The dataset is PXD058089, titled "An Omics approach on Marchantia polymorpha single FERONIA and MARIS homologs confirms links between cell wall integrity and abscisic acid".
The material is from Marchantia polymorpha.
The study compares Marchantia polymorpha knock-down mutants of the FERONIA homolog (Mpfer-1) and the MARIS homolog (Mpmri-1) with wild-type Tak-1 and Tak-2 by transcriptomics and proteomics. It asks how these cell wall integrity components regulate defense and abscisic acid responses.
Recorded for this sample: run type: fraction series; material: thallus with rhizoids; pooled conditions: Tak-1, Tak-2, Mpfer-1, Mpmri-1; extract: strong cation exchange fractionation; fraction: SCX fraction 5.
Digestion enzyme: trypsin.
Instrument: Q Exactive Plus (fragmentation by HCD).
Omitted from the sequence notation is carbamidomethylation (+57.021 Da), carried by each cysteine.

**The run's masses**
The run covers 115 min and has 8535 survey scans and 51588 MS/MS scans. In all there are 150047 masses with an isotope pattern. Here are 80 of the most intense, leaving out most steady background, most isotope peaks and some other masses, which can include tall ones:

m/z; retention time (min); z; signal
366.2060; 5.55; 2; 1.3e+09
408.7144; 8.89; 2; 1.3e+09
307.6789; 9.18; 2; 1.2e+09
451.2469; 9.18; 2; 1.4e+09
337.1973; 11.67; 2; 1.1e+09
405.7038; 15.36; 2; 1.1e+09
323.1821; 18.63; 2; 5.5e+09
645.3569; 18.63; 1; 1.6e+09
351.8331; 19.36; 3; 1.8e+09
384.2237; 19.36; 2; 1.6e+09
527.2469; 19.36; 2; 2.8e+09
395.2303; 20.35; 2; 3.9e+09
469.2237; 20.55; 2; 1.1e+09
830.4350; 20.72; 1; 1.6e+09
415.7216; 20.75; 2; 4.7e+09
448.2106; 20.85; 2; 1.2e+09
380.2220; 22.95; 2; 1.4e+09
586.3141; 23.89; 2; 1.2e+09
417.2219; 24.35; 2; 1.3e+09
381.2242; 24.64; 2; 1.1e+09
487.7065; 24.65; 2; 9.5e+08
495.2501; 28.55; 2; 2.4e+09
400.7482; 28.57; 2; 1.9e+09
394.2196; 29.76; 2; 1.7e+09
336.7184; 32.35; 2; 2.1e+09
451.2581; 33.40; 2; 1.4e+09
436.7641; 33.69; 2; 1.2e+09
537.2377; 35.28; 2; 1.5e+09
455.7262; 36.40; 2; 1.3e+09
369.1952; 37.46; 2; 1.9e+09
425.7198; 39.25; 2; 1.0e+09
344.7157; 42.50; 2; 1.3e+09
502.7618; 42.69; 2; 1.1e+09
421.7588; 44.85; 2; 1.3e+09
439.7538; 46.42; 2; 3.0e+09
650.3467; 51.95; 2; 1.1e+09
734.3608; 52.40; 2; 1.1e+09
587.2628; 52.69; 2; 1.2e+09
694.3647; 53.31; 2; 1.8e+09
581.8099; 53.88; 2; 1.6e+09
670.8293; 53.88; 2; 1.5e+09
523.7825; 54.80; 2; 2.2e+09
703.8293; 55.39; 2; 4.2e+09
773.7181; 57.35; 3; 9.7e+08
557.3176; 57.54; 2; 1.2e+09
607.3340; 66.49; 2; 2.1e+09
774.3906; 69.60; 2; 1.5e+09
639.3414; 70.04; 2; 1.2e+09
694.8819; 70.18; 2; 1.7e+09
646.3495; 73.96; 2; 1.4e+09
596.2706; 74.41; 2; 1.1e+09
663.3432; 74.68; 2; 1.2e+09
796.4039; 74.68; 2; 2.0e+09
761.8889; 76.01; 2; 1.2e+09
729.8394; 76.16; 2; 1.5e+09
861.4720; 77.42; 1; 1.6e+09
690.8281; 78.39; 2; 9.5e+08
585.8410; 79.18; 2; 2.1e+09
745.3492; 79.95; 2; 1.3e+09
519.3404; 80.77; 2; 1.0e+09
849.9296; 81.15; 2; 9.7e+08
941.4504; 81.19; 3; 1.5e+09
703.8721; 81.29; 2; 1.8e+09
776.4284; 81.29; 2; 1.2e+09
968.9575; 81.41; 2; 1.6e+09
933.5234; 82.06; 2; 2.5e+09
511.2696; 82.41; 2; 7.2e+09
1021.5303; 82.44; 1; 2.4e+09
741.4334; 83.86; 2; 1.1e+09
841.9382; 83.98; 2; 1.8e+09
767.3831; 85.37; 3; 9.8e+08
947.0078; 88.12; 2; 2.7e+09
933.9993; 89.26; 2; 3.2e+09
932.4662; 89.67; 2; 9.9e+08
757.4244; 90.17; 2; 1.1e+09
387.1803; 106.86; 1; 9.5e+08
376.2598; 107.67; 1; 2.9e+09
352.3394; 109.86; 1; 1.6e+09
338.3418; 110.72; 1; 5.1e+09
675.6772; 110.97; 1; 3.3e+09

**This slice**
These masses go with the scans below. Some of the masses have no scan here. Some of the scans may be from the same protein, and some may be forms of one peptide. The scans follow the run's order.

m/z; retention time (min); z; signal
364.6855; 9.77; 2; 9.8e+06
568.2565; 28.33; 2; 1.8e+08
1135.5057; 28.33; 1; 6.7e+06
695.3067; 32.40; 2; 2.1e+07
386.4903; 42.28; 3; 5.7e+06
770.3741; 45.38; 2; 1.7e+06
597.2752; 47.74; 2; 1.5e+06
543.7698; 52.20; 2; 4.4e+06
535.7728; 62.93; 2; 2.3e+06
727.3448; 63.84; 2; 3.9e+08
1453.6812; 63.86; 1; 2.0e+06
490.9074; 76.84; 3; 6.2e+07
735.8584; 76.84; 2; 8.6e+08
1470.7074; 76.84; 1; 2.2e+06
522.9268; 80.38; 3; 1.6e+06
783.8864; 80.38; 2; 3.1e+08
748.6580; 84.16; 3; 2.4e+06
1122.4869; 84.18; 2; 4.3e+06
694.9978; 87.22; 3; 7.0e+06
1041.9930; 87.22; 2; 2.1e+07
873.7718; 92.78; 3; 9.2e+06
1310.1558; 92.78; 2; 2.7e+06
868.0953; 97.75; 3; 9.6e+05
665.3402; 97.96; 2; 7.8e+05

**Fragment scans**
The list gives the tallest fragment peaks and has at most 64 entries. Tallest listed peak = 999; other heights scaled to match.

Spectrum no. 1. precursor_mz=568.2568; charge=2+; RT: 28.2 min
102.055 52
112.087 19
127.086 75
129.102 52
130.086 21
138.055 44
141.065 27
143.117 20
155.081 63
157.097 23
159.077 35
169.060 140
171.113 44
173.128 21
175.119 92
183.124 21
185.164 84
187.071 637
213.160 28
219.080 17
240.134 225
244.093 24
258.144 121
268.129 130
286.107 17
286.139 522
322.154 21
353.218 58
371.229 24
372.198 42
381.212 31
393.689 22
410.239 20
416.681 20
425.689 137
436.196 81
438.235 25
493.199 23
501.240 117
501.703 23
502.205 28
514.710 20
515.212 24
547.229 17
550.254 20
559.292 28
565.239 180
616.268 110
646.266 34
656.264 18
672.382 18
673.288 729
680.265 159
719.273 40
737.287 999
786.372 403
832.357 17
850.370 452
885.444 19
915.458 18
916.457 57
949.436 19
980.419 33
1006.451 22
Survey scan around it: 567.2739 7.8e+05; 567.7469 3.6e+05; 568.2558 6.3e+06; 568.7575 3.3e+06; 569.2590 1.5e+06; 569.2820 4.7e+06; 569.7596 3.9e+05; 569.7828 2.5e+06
Fragment ions:
175.119,y1
322.154,y2
436.196,y3
565.239,y4
680.265,y5
737.287,y6
850.370,y7
425.689,y7++
949.436,y8
1006.451,y9
187.071,b2
286.139,b3
372.198,y3-CH4SO
501.240,y4-CH4SO
547.229,y4-H2O
616.268,y5-CH4SO
673.288,y6-CH4SO
719.273,y6-H2O
786.372,y7-CH4SO
832.357,y7-H2O
393.689,y7-CH4SO++
416.681,y7-H2O++
885.444,y8-CH4SO
169.060,b2-H2O
268.129,b3-H2O
381.212,b4-H2O
438.235,b5-H2O
102.055,a1
159.077,a2
258.144,a3
129.102,internal-GV-CO
143.117,internal-LG-CO
157.097,internal-GV
171.113,internal-LG
185.164,internal-VL-CO
213.160,internal-VL
244.093,internal-EN
112.087,R-NH3 immonium
Possible identities:
  EGVLGDENM[Oxidation]R | confident
From: Tr-type G domain-containing protein (AXG93_1040s1360, A0A176VGF7)

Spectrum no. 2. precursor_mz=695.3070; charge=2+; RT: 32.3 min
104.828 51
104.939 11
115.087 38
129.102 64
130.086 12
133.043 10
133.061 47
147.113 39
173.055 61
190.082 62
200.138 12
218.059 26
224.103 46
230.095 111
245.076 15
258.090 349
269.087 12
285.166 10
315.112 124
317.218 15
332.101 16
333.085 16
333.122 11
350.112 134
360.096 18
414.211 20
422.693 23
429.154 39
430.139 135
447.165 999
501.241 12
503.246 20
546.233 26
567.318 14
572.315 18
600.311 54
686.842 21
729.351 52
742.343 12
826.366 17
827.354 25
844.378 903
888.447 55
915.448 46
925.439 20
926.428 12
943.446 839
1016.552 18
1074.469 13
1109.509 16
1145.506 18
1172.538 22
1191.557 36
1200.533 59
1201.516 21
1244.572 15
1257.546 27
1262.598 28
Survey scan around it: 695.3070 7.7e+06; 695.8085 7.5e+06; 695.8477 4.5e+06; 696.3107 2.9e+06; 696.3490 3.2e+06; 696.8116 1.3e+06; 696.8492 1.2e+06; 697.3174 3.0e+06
Fragment ions:
133.061,y1
190.082,y2
350.112,y3
447.165,y4
546.233,y5
285.166,b2
414.211,b3
501.241,b4
600.311,b5
729.351,b6
844.378,b7
422.693,b7++
943.446,b8
1200.533,b10
1257.546,b11
173.055,y2-NH3
332.101,y3-H2O
333.085,y3-NH3
429.154,y4-H2O
430.139,y4-NH3
826.366,b7-H2O
827.354,b7-NH3
925.439,b8-H2O
926.428,b8-NH3
572.315,a5
915.448,a8
1172.538,a10
218.059,internal-CG
230.095,internal-PC-CO
245.076,internal-ED
258.090,internal-PC
315.112,internal-PCG
133.043,C(cam) immonium
Possible identities:
  RQESVEDVPCGN | confident
From: Tr-type G domain-containing protein (AXG93_1040s1360, A0A176VGF7)

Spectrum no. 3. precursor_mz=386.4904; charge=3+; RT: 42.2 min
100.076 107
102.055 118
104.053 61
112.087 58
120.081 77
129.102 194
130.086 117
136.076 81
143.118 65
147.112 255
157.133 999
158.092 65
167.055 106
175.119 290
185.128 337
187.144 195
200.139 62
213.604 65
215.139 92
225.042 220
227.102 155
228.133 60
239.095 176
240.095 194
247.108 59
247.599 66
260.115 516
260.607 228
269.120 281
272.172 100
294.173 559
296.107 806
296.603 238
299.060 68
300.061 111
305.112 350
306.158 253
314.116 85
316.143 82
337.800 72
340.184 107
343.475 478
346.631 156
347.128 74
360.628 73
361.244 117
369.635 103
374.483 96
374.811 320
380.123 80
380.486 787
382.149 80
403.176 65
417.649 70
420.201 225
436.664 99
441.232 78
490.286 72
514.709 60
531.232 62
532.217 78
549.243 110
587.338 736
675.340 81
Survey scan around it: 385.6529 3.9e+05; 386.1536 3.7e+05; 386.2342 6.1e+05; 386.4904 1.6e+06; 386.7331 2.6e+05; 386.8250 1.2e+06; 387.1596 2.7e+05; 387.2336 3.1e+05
Fragment ions:
175.119,y1
306.158,y2
420.201,y3
549.243,y4
380.123,y6++
436.664,y7++
514.709,y9++
343.475,y9+++
158.092,y1-NH3
403.176,y3-NH3
531.232,y4-H2O
532.217,y4-NH3
102.055,a1
380.486,prec-H2O+++
104.053,M immonium
112.087,R-NH3 immonium
Possible identities:
  EGVLGDENMR with a calcium ion in place of two protons (+37.947 Da); the site is not settled | likely
From: Tr-type G domain-containing protein (AXG93_1040s1360, A0A176VGF7), if the peptide is right

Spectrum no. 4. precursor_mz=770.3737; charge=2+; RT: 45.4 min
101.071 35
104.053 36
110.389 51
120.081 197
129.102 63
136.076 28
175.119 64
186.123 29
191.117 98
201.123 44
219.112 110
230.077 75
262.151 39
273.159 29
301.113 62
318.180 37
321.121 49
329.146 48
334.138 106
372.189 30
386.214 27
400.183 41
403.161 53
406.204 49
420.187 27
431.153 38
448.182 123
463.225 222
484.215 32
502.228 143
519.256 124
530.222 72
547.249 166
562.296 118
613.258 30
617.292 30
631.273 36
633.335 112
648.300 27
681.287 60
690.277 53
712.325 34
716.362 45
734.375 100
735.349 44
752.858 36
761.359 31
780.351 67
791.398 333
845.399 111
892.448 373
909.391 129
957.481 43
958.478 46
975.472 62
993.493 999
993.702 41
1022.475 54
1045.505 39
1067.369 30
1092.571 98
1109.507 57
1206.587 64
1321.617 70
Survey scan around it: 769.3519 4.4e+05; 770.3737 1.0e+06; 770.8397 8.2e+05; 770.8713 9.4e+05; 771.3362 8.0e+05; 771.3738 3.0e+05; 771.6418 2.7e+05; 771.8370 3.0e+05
Fragment ions:
175.119,y1
262.151,y2
406.204,y4
463.225,y5
562.296,y6
633.335,y7
734.375,y8
791.398,y9
892.448,y10
993.493,y11
1092.571,y12
1321.617,y14
219.112,b2
334.138,b3
448.182,b4
547.249,b5
648.300,b6
716.362,y8-H2O
975.472,y11-H2O
431.153,b4-NH3
530.222,b5-NH3
631.273,b6-NH3
191.117,a2
420.187,a4
519.256,a5
761.359,prec-H2O++
201.123,internal-VT
230.077,internal-DN
301.113,internal-ADN
329.146,internal-DNV
400.183,internal-ADNV
120.081,F immonium
Possible identities:
  FADNVTTGTAVGGSSR | confident
From: WLM domain-containing protein (AXG93_2175s1640, A0A176W667)
Probably mixed in: MGDQSIEVTEEM[Oxidation]R [z=2] - y5 681.287, y6 780.351, y7 909.391, y8 1022.475, y9 1109.507

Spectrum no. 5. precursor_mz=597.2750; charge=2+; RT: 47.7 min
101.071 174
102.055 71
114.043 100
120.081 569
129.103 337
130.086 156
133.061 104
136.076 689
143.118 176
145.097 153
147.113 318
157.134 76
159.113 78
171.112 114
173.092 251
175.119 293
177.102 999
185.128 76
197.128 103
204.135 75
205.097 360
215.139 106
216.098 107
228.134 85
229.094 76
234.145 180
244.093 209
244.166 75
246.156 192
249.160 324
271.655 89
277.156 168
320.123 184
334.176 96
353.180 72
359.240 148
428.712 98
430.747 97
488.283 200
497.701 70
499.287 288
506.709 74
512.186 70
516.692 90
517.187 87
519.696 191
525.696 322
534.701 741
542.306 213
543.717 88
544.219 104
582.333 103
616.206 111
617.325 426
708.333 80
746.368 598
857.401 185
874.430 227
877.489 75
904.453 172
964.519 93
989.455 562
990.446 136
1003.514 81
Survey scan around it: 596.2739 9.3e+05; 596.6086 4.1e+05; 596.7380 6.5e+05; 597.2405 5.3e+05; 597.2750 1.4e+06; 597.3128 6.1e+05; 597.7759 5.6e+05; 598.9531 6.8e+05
Fragment ions:
175.119,y1
246.156,y2
359.240,y3
488.283,y4
617.325,y5
746.368,y6
874.430,y7
989.455,y8
205.097,b2
320.123,b3
857.401,y7-NH3
428.712,y7-H2O++
177.102,a2
101.071,Q immonium
102.055,E immonium
120.081,F immonium
Possible identities:
  GFDQEEELAR | confident
From: WLM domain-containing protein (AXG93_2175s1640, A0A176W667)

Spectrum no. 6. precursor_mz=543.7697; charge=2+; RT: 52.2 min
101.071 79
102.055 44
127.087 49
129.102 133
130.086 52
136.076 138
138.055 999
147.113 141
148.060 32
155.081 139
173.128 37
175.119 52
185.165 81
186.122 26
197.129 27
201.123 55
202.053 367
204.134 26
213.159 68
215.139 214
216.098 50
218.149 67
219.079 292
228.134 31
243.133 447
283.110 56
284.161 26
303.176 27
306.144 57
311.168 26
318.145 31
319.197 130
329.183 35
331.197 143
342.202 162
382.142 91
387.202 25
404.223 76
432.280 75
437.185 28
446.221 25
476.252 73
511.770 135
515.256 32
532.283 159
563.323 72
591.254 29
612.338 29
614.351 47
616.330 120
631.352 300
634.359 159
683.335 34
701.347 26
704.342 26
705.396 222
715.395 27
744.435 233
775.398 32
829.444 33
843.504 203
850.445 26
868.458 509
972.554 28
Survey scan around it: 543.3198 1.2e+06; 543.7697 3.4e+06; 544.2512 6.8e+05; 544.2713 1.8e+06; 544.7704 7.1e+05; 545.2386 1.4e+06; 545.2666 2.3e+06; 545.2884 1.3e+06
Fragment ions:
147.113,y1
218.149,y2
319.197,y3
432.280,y4
563.323,y5
634.359,y6
705.396,y7
868.458,y8
219.079,b2
382.142,b3
129.102,y1-H2O
130.086,y1-NH3
201.123,y2-NH3
850.445,y8-H2O
155.081,b2-CH4SO
318.145,b3-CH4SO
591.254,b6-CH4SO
704.342,b7-CH4SO
511.770,prec-CH4SO++
306.144,internal-YAA
387.202,internal-AAML
437.185,internal-YAAM
136.076,Y immonium
Possible identities:
  AM[Oxidation]YAAMLTAK | confident
From: Tr-type G domain-containing protein (AXG93_1040s1360, A0A176VGF7)

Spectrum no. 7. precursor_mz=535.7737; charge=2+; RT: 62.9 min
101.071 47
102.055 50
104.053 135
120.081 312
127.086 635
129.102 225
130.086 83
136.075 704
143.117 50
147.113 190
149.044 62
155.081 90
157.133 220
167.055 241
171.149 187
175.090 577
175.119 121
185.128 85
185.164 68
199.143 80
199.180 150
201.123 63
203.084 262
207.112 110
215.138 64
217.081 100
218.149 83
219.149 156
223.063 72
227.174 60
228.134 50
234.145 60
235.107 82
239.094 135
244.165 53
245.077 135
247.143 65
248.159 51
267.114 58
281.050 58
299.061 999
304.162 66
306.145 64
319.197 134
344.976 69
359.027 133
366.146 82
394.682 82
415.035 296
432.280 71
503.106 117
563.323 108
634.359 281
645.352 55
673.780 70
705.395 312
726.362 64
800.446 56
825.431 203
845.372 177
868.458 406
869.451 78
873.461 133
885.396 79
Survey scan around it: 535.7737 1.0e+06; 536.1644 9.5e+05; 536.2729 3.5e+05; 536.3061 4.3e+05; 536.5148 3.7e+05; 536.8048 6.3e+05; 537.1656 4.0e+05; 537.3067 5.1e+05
Compared with scan 6, the neutral mass is about 15.99 Da lighter. Shared peaks include scan 6's y1, y2, y3, y4, y5, y6, y7 and y8. Moved by the same mass: that scan's b2 to 203.084, b3 to 366.146.
Fragment ions:
147.113,y1
218.149,y2
319.197,y3
432.280,y4
563.323,y5
634.359,y6
705.395,y7
868.458,y8
203.084,b2
366.146,b3
129.102,y1-H2O
130.086,y1-NH3
201.123,y2-NH3
175.090,a2
306.145,internal-YAA
104.053,M immonium
136.075,Y immonium
Possible identities:
  AMYAAMLTAK | confident
From: Tr-type G domain-containing protein (AXG93_1040s1360, A0A176VGF7)

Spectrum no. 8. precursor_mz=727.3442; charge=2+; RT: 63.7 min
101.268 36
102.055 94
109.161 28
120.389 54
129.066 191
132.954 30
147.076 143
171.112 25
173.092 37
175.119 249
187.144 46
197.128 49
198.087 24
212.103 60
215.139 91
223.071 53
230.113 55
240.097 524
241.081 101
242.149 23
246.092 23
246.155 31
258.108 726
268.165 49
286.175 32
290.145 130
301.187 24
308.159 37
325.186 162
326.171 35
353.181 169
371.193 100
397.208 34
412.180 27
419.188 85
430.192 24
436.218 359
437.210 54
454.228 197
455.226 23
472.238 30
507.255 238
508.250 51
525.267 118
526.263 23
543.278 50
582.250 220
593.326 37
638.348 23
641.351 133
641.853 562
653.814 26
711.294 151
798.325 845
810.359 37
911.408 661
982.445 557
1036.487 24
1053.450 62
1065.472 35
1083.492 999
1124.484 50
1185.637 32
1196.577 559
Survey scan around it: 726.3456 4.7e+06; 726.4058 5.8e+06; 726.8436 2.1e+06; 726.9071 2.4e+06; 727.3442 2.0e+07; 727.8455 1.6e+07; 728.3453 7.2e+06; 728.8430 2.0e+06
Fragment ions:
175.119,y1
290.145,y2
419.188,y3
582.250,y4
711.294,y5
798.325,y6
911.408,y7
982.445,y8
1083.492,y9
1196.577,y10
258.108,b2
371.193,b3
472.238,b4
543.278,b5
653.814,y11-H2O++
240.097,b2-H2O
241.081,b2-NH3
353.181,b3-H2O
454.228,b4-H2O
525.267,b5-H2O
638.348,b6-H2O
102.055,a1
230.113,a2
173.092,internal-TA
187.144,internal-IT-CO
197.128,internal-IT-H2O
215.139,internal-IT
242.149,internal-QI
268.165,internal-ITA-H2O
286.175,internal-ITA
Possible identities:
  EQITALSEYEDR | confident
From: Tr-type G domain-containing protein (AXG93_1040s1360, A0A176VGF7)

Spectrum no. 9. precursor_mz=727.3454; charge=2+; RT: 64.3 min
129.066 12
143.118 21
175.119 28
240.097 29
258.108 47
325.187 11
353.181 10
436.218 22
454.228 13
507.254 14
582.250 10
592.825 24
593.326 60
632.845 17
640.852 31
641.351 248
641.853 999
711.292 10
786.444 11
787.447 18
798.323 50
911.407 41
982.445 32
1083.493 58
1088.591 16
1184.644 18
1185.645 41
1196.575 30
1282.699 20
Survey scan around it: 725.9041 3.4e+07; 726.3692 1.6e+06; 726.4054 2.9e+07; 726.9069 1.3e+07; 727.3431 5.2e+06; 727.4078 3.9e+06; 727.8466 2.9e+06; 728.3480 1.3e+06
The same precursor as scan 8. The peaks in common include that scan's y1, y4, y5, y6, y7, y8, y9 and y10.
Fragment ions:
175.119,y1
582.250,y4
711.292,y5
798.323,y6
911.407,y7
982.445,y8
1083.493,y9
1196.575,y10
258.108,b2
240.097,b2-H2O
353.181,b3-H2O
454.228,b4-H2O
Possible identities:
  EQITALSEYEDR | confident
From: Tr-type G domain-containing protein (AXG93_1040s1360, A0A176VGF7)

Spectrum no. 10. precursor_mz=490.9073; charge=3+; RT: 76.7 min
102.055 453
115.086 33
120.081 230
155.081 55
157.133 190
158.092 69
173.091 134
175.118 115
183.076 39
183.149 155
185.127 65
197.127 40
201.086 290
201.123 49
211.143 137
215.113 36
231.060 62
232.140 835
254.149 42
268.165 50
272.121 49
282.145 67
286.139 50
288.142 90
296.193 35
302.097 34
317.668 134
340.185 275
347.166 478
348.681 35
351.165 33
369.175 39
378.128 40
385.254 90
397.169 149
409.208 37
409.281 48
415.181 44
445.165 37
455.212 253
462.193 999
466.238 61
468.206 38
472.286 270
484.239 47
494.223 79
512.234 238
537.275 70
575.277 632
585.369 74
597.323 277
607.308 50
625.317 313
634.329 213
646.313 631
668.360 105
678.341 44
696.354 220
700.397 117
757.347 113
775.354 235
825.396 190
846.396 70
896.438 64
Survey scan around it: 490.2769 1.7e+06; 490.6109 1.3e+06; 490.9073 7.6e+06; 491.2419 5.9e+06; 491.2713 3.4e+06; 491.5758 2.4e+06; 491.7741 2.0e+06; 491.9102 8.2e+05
Fragment ions:
175.118,y1
232.140,y2
347.166,y3
462.193,y4
575.277,y5
288.142,y5++
646.313,y6
775.354,y7
846.396,y8
211.143,b2
340.185,b3
455.212,b4
512.234,b5
625.317,b6
696.354,b7
825.396,b8
896.438,b9
158.092,y1-NH3
215.113,y2-NH3
445.165,y4-NH3
757.347,y7-H2O
494.223,b5-H2O
607.308,b6-H2O
678.341,b7-H2O
183.149,a2
484.239,a5
597.323,a6
668.360,a7
157.133,internal-LA-CO
173.091,internal-AE-CO
183.076,internal-AE-H2O
185.127,internal-LA
201.086,internal-AE
231.060,internal-DD
272.121,internal-AEA
286.139,internal-DGL
302.097,internal-EDG
415.181,internal-LEDG
102.055,E immonium
Possible identities:
  PLEDGLAEAIDDGR | confident
From: Tr-type G domain-containing protein (AXG93_1040s1360, A0A176VGF7)

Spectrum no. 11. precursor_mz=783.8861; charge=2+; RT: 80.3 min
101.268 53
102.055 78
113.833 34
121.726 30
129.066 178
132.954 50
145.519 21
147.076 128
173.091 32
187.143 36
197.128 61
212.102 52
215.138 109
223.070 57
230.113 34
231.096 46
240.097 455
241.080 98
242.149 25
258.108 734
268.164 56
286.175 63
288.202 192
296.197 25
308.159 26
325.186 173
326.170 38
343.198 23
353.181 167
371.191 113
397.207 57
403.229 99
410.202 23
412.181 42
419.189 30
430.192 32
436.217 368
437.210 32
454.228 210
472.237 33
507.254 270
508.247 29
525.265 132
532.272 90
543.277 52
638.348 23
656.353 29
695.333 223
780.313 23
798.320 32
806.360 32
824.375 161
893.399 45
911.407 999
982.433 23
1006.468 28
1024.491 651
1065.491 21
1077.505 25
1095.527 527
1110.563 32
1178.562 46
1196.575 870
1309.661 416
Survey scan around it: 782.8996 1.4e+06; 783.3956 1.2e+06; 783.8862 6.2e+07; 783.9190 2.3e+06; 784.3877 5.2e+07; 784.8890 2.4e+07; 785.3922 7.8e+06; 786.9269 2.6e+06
Relative to scan 9, the neutral mass is about 113.08 Da heavier. Recurring here: that scan's b2. Shifted by that mass: that scan's y1 to 288.202 (y2 here), y4 to 695.333 (y5 here), y5 to 824.375 (y6 here), y6 to 911.407 (y7 here), y7 to 1024.491 (y8 here).
Fragment ions:
288.202,y2
403.229,y3
532.272,y4
695.333,y5
824.375,y6
911.407,y7
1024.491,y8
1095.527,y9
1196.575,y10
1309.661,y11
258.108,b2
371.191,b3
472.237,b4
543.277,b5
656.353,b6
806.360,y6-H2O
893.399,y7-H2O
1178.562,y10-H2O
240.097,b2-H2O
241.080,b2-NH3
353.181,b3-H2O
454.228,b4-H2O
525.265,b5-H2O
638.348,b6-H2O
102.055,a1
230.113,a2
343.198,a3
173.091,internal-TA
187.143,internal-IT-CO
197.128,internal-IT-H2O
215.138,internal-IT
242.149,internal-QI
268.164,internal-ITA-H2O
286.175,internal-ITA
Possible identities:
  EQITALSEYEDRL | confident
From: Tr-type G domain-containing protein (AXG93_1040s1360, A0A176VGF7)

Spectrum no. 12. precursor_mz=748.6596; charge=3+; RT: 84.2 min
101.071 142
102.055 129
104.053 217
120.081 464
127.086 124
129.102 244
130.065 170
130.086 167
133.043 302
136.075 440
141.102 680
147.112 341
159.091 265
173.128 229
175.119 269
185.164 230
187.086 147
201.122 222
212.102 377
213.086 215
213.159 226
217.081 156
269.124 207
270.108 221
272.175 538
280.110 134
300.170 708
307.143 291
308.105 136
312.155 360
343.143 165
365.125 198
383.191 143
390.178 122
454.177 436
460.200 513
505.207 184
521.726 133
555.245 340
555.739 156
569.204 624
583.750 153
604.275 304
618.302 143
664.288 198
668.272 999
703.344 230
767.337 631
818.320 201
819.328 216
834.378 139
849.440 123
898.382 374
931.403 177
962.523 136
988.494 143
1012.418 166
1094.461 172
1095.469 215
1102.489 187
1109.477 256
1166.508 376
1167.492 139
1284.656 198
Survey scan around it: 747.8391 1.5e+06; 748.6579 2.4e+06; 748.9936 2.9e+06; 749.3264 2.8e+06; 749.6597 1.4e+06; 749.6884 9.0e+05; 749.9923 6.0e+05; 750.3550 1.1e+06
Fragment ions:
147.112,y1
307.143,y2
454.177,y3
569.204,y4
668.272,y5
767.337,y6
898.382,y7
1012.418,y8
1109.477,y9
555.245,y9++
1166.508,y10
583.750,y10++
300.170,b2
460.200,b3
664.288,b5
129.102,y1-H2O
130.086,y1-NH3
390.178,y3-CH4SO
505.207,y4-CH4SO
604.275,y5-CH4SO
703.344,y6-CH4SO
834.378,y7-CH4SO
272.175,a2
212.102,internal-PN
213.086,internal-PD
217.081,internal-DT
269.124,internal-GPN
270.108,internal-GPD
280.110,internal-CF-CO
308.105,internal-CF
343.143,internal-PNM
365.125,internal-CFG
104.053,M immonium
120.081,F immonium
133.043,C(cam) immonium
159.091,W immonium
Possible identities:
  IWCFGPDTTGPNMVVDM[Oxidation]CK | confident
From: Tr-type G domain-containing protein (AXG93_1040s1360, A0A176VGF7)

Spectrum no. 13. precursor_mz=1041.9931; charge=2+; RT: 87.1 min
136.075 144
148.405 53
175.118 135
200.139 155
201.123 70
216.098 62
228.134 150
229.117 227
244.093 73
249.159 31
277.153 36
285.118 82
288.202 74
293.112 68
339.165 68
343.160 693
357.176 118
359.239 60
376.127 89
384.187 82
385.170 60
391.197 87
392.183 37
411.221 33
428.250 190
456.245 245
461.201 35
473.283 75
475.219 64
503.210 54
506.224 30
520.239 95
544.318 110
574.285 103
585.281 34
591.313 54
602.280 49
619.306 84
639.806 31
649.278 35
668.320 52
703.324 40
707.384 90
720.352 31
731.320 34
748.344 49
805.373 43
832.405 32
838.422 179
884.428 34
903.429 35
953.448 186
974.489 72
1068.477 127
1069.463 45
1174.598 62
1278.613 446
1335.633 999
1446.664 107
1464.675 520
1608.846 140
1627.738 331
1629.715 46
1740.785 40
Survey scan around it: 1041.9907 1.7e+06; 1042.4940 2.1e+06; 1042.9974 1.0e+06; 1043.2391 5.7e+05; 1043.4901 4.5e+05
Fragment ions:
175.118,y1
288.202,y2
359.239,y3
473.283,y4
544.318,y5
707.384,y6
838.422,y7
953.448,y8
1068.477,y9
1278.613,y11
639.806,y11++
1335.633,y12
668.320,y12++
1464.675,y13
1627.738,y14
229.117,b2
343.160,b3
456.245,b4
619.306,b5
748.344,b6
805.373,b7
1446.664,y13-H2O
602.280,b5-NH3
731.320,b6-NH3
201.123,a2
428.250,a4
591.313,a5
720.352,a6
200.139,internal-NL-CO
216.098,internal-EN-CO
228.134,internal-NL
244.093,internal-EN
249.159,internal-LY-CO
277.153,internal-LY
293.112,internal-YE
339.165,internal-ENL-H2O
357.176,internal-ENL
391.197,internal-NLY
520.239,internal-ENLY
136.075,Y immonium
Possible identities:
  VENLYEGPLDDMYANAIR | confident
From: Tr-type G domain-containing protein (AXG93_1040s1360, A0A176VGF7)

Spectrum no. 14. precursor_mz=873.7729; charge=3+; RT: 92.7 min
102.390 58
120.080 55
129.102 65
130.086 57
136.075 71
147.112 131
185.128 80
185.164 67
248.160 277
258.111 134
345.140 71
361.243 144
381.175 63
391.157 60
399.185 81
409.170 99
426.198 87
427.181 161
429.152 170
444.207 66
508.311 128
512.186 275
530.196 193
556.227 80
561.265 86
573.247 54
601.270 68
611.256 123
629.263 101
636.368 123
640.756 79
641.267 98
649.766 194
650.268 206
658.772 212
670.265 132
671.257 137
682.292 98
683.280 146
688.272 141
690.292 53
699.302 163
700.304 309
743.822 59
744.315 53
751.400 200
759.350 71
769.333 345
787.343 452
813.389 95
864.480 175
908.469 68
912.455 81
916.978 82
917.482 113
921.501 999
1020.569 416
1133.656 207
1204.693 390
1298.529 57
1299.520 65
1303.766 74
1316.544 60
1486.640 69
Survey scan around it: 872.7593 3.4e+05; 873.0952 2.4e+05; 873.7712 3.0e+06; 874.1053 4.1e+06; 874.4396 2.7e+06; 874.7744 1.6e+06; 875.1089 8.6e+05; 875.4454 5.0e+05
Fragment ions:
147.112,y1
248.160,y2
361.243,y3
508.311,y4
636.368,y5
751.400,y6
864.480,y7
921.501,y8
1020.569,y9
1133.656,y10
1204.693,y11
1303.766,y12
916.978,y17++
258.111,b2
345.140,b3
444.207,b4
573.247,b5
688.272,b6
787.343,b7
1316.544,b12
1486.640,b14
129.102,y1-H2O
130.086,y1-NH3
908.469,y17-NH3++
426.198,b4-H2O
427.181,b4-NH3
556.227,b5-NH3
670.265,b6-H2O
671.257,b6-NH3
769.333,b7-H2O
1298.529,b12-H2O
1299.520,b12-NH3
759.350,a7
185.128,internal-AL
391.157,internal-DQF
429.152,internal-PCGN
120.080,F immonium
917.482,y17++ iso1
Possible identities:
  QESVEDVPCGNTVALVGLDQFITK | confident
From: Tr-type G domain-containing protein (AXG93_1040s1360, A0A176VGF7)

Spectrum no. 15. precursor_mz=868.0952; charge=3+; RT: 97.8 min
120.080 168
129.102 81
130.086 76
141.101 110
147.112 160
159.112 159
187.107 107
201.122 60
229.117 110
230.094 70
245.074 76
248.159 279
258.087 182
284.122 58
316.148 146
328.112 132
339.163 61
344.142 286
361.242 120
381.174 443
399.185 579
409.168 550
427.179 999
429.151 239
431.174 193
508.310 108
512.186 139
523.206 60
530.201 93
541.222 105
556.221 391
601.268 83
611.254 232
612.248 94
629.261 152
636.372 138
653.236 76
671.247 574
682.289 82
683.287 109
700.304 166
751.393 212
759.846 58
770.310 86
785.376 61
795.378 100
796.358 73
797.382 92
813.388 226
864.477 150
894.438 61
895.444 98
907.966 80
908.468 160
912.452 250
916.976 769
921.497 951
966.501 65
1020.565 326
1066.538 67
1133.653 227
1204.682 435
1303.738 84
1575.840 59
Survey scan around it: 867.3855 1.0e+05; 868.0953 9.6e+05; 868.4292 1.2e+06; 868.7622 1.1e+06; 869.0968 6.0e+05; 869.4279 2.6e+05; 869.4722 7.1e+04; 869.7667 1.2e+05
Compared with scan 14, the neutral mass is about 17.03 Da lighter. Recurring here: that scan's y5, y6, y7, y8, y9, y10, y11 and y17++. Shifted by that mass: scan 14's b3 to 328.112, b4 to 427.179, b5 to 556.221, b6 to 671.247, b7 to 770.310.
Fragment ions:
147.112,y1
248.159,y2
361.242,y3
508.310,y4
636.372,y5
751.393,y6
864.477,y7
921.497,y8
1020.565,y9
1133.653,y10
1204.682,y11
916.976,y17++
966.501,y18++
328.112,b3
427.179,b4
556.221,b5
671.247,b6
770.310,b7
129.102,y1-H2O
130.086,y1-NH3
907.966,y17-H2O++
908.468,y17-NH3++
409.168,b4-H2O
653.236,b6-H2O
399.185,a4
159.112,internal-SV-CO
187.107,internal-SV
201.122,internal-TV
229.117,internal-VE
230.094,internal-PC-CO
245.074,internal-ED
258.087,internal-PC
316.148,internal-ESV
344.142,internal-VED
429.151,internal-PCGN
431.174,internal-SVED
530.201,internal-PCGNT
120.080,F immonium
Possible identities:
  [Gln->pyro-Glu]-QESVEDVPCGNTVALVGLDQFITK | confident
From: Tr-type G domain-containing protein (AXG93_1040s1360, A0A176VGF7)

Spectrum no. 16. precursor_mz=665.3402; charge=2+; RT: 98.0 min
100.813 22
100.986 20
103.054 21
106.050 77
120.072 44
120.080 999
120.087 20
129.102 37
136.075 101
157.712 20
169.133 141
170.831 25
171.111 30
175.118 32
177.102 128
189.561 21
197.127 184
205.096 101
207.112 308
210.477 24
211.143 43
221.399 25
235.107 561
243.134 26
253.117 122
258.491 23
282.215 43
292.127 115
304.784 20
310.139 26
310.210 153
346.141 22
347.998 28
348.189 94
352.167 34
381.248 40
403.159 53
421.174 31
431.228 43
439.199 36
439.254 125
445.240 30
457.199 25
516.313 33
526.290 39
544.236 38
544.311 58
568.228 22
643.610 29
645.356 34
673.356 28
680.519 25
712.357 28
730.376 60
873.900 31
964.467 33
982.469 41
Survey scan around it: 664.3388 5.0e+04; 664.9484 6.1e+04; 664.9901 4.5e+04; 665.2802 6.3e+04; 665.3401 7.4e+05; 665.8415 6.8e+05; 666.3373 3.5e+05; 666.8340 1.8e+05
Fragment ions:
106.050,y1
253.117,y2
310.139,y3
457.199,y4
544.236,y5
982.469,y9
235.107,b2
348.189,b3
445.240,b4
544.311,b5
292.127,y3-H2O
439.199,y4-H2O
964.467,y9-H2O
526.290,b5-H2O
207.112,a2
516.313,a5
169.133,internal-PV-CO
177.102,internal-FG-CO
197.127,internal-PV
205.096,internal-FG
211.143,internal-LP
243.134,internal-IE
310.210,internal-LPV
439.254,internal-PVIE
673.356,internal-PVIESF
120.080,F immonium
136.075,Y immonium
Possible identities:
  AYLPVIESFGFS | confident
From: Tr-type G domain-containing protein (AXG93_1040s1360, A0A176VGF7)

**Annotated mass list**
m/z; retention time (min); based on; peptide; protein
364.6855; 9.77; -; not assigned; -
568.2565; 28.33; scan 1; EGVLGDENM[Oxidation]R; Tr-type G domain-containing protein (A0A176VGF7)
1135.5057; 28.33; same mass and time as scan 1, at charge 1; EGVLGDENM[Oxidation]R; Tr-type G domain-containing protein (A0A176VGF7)
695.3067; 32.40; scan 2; RQESVEDVPCGN; Tr-type G domain-containing protein (A0A176VGF7)
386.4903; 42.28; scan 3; EGVLGDENMR + a calcium ion in place of two protons (+37.947 Da) (site open) (uncertain); Tr-type G domain-containing protein (A0A176VGF7), if the peptide is right
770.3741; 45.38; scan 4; FADNVTTGTAVGGSSR; WLM domain-containing protein (A0A176W667)
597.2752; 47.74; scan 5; GFDQEEELAR; WLM domain-containing protein (A0A176W667)
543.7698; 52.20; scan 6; AM[Oxidation]YAAMLTAK; Tr-type G domain-containing protein (A0A176VGF7)
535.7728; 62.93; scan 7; AMYAAMLTAK; Tr-type G domain-containing protein (A0A176VGF7)
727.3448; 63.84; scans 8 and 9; EQITALSEYEDR; Tr-type G domain-containing protein (A0A176VGF7)
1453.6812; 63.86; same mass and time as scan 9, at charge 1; EQITALSEYEDR; Tr-type G domain-containing protein (A0A176VGF7)
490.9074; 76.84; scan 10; PLEDGLAEAIDDGR; Tr-type G domain-containing protein (A0A176VGF7)
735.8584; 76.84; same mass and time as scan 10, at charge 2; PLEDGLAEAIDDGR; Tr-type G domain-containing protein (A0A176VGF7)
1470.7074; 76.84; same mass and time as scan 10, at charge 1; PLEDGLAEAIDDGR; Tr-type G domain-containing protein (A0A176VGF7)
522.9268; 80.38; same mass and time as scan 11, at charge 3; EQITALSEYEDRL; Tr-type G domain-containing protein (A0A176VGF7)
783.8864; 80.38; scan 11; EQITALSEYEDRL; Tr-type G domain-containing protein (A0A176VGF7)
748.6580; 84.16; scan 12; IWCFGPDTTGPNMVVDM[Oxidation]CK; Tr-type G domain-containing protein (A0A176VGF7)
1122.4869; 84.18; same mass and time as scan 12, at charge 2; IWCFGPDTTGPNMVVDM[Oxidation]CK; Tr-type G domain-containing protein (A0A176VGF7)
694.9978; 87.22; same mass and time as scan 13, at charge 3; VENLYEGPLDDMYANAIR; Tr-type G domain-containing protein (A0A176VGF7)
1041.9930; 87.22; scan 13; VENLYEGPLDDMYANAIR; Tr-type G domain-containing protein (A0A176VGF7)
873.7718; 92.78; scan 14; QESVEDVPCGNTVALVGLDQFITK; Tr-type G domain-containing protein (A0A176VGF7)
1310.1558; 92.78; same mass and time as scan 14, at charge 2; QESVEDVPCGNTVALVGLDQFITK; Tr-type G domain-containing protein (A0A176VGF7)
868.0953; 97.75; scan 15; [Gln->pyro-Glu]-QESVEDVPCGNTVALVGLDQFITK; Tr-type G domain-containing protein (A0A176VGF7)
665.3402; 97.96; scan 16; AYLPVIESFGFS; Tr-type G domain-containing protein (A0A176VGF7)

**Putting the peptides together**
- Scans 1, 2, 6, 7, 8, 9, 10, 11, 12, 13, 14, 15 and 16: 10 peptides of Tr-type G domain-containing protein (AXG93_1040s1360, A0A176VGF7). These scans cover residues 351-368, 439-463, 593-606, 634-652, 674-683, 713-722, 771-782 and 831-843 of its 843 residues. Scan 3 may belong here too.
- Scans 4 and 5: 2 peptides of WLM domain-containing protein (AXG93_2175s1640, A0A176W667). These scans cover residues 104-113 and 316-331 of its 601 residues.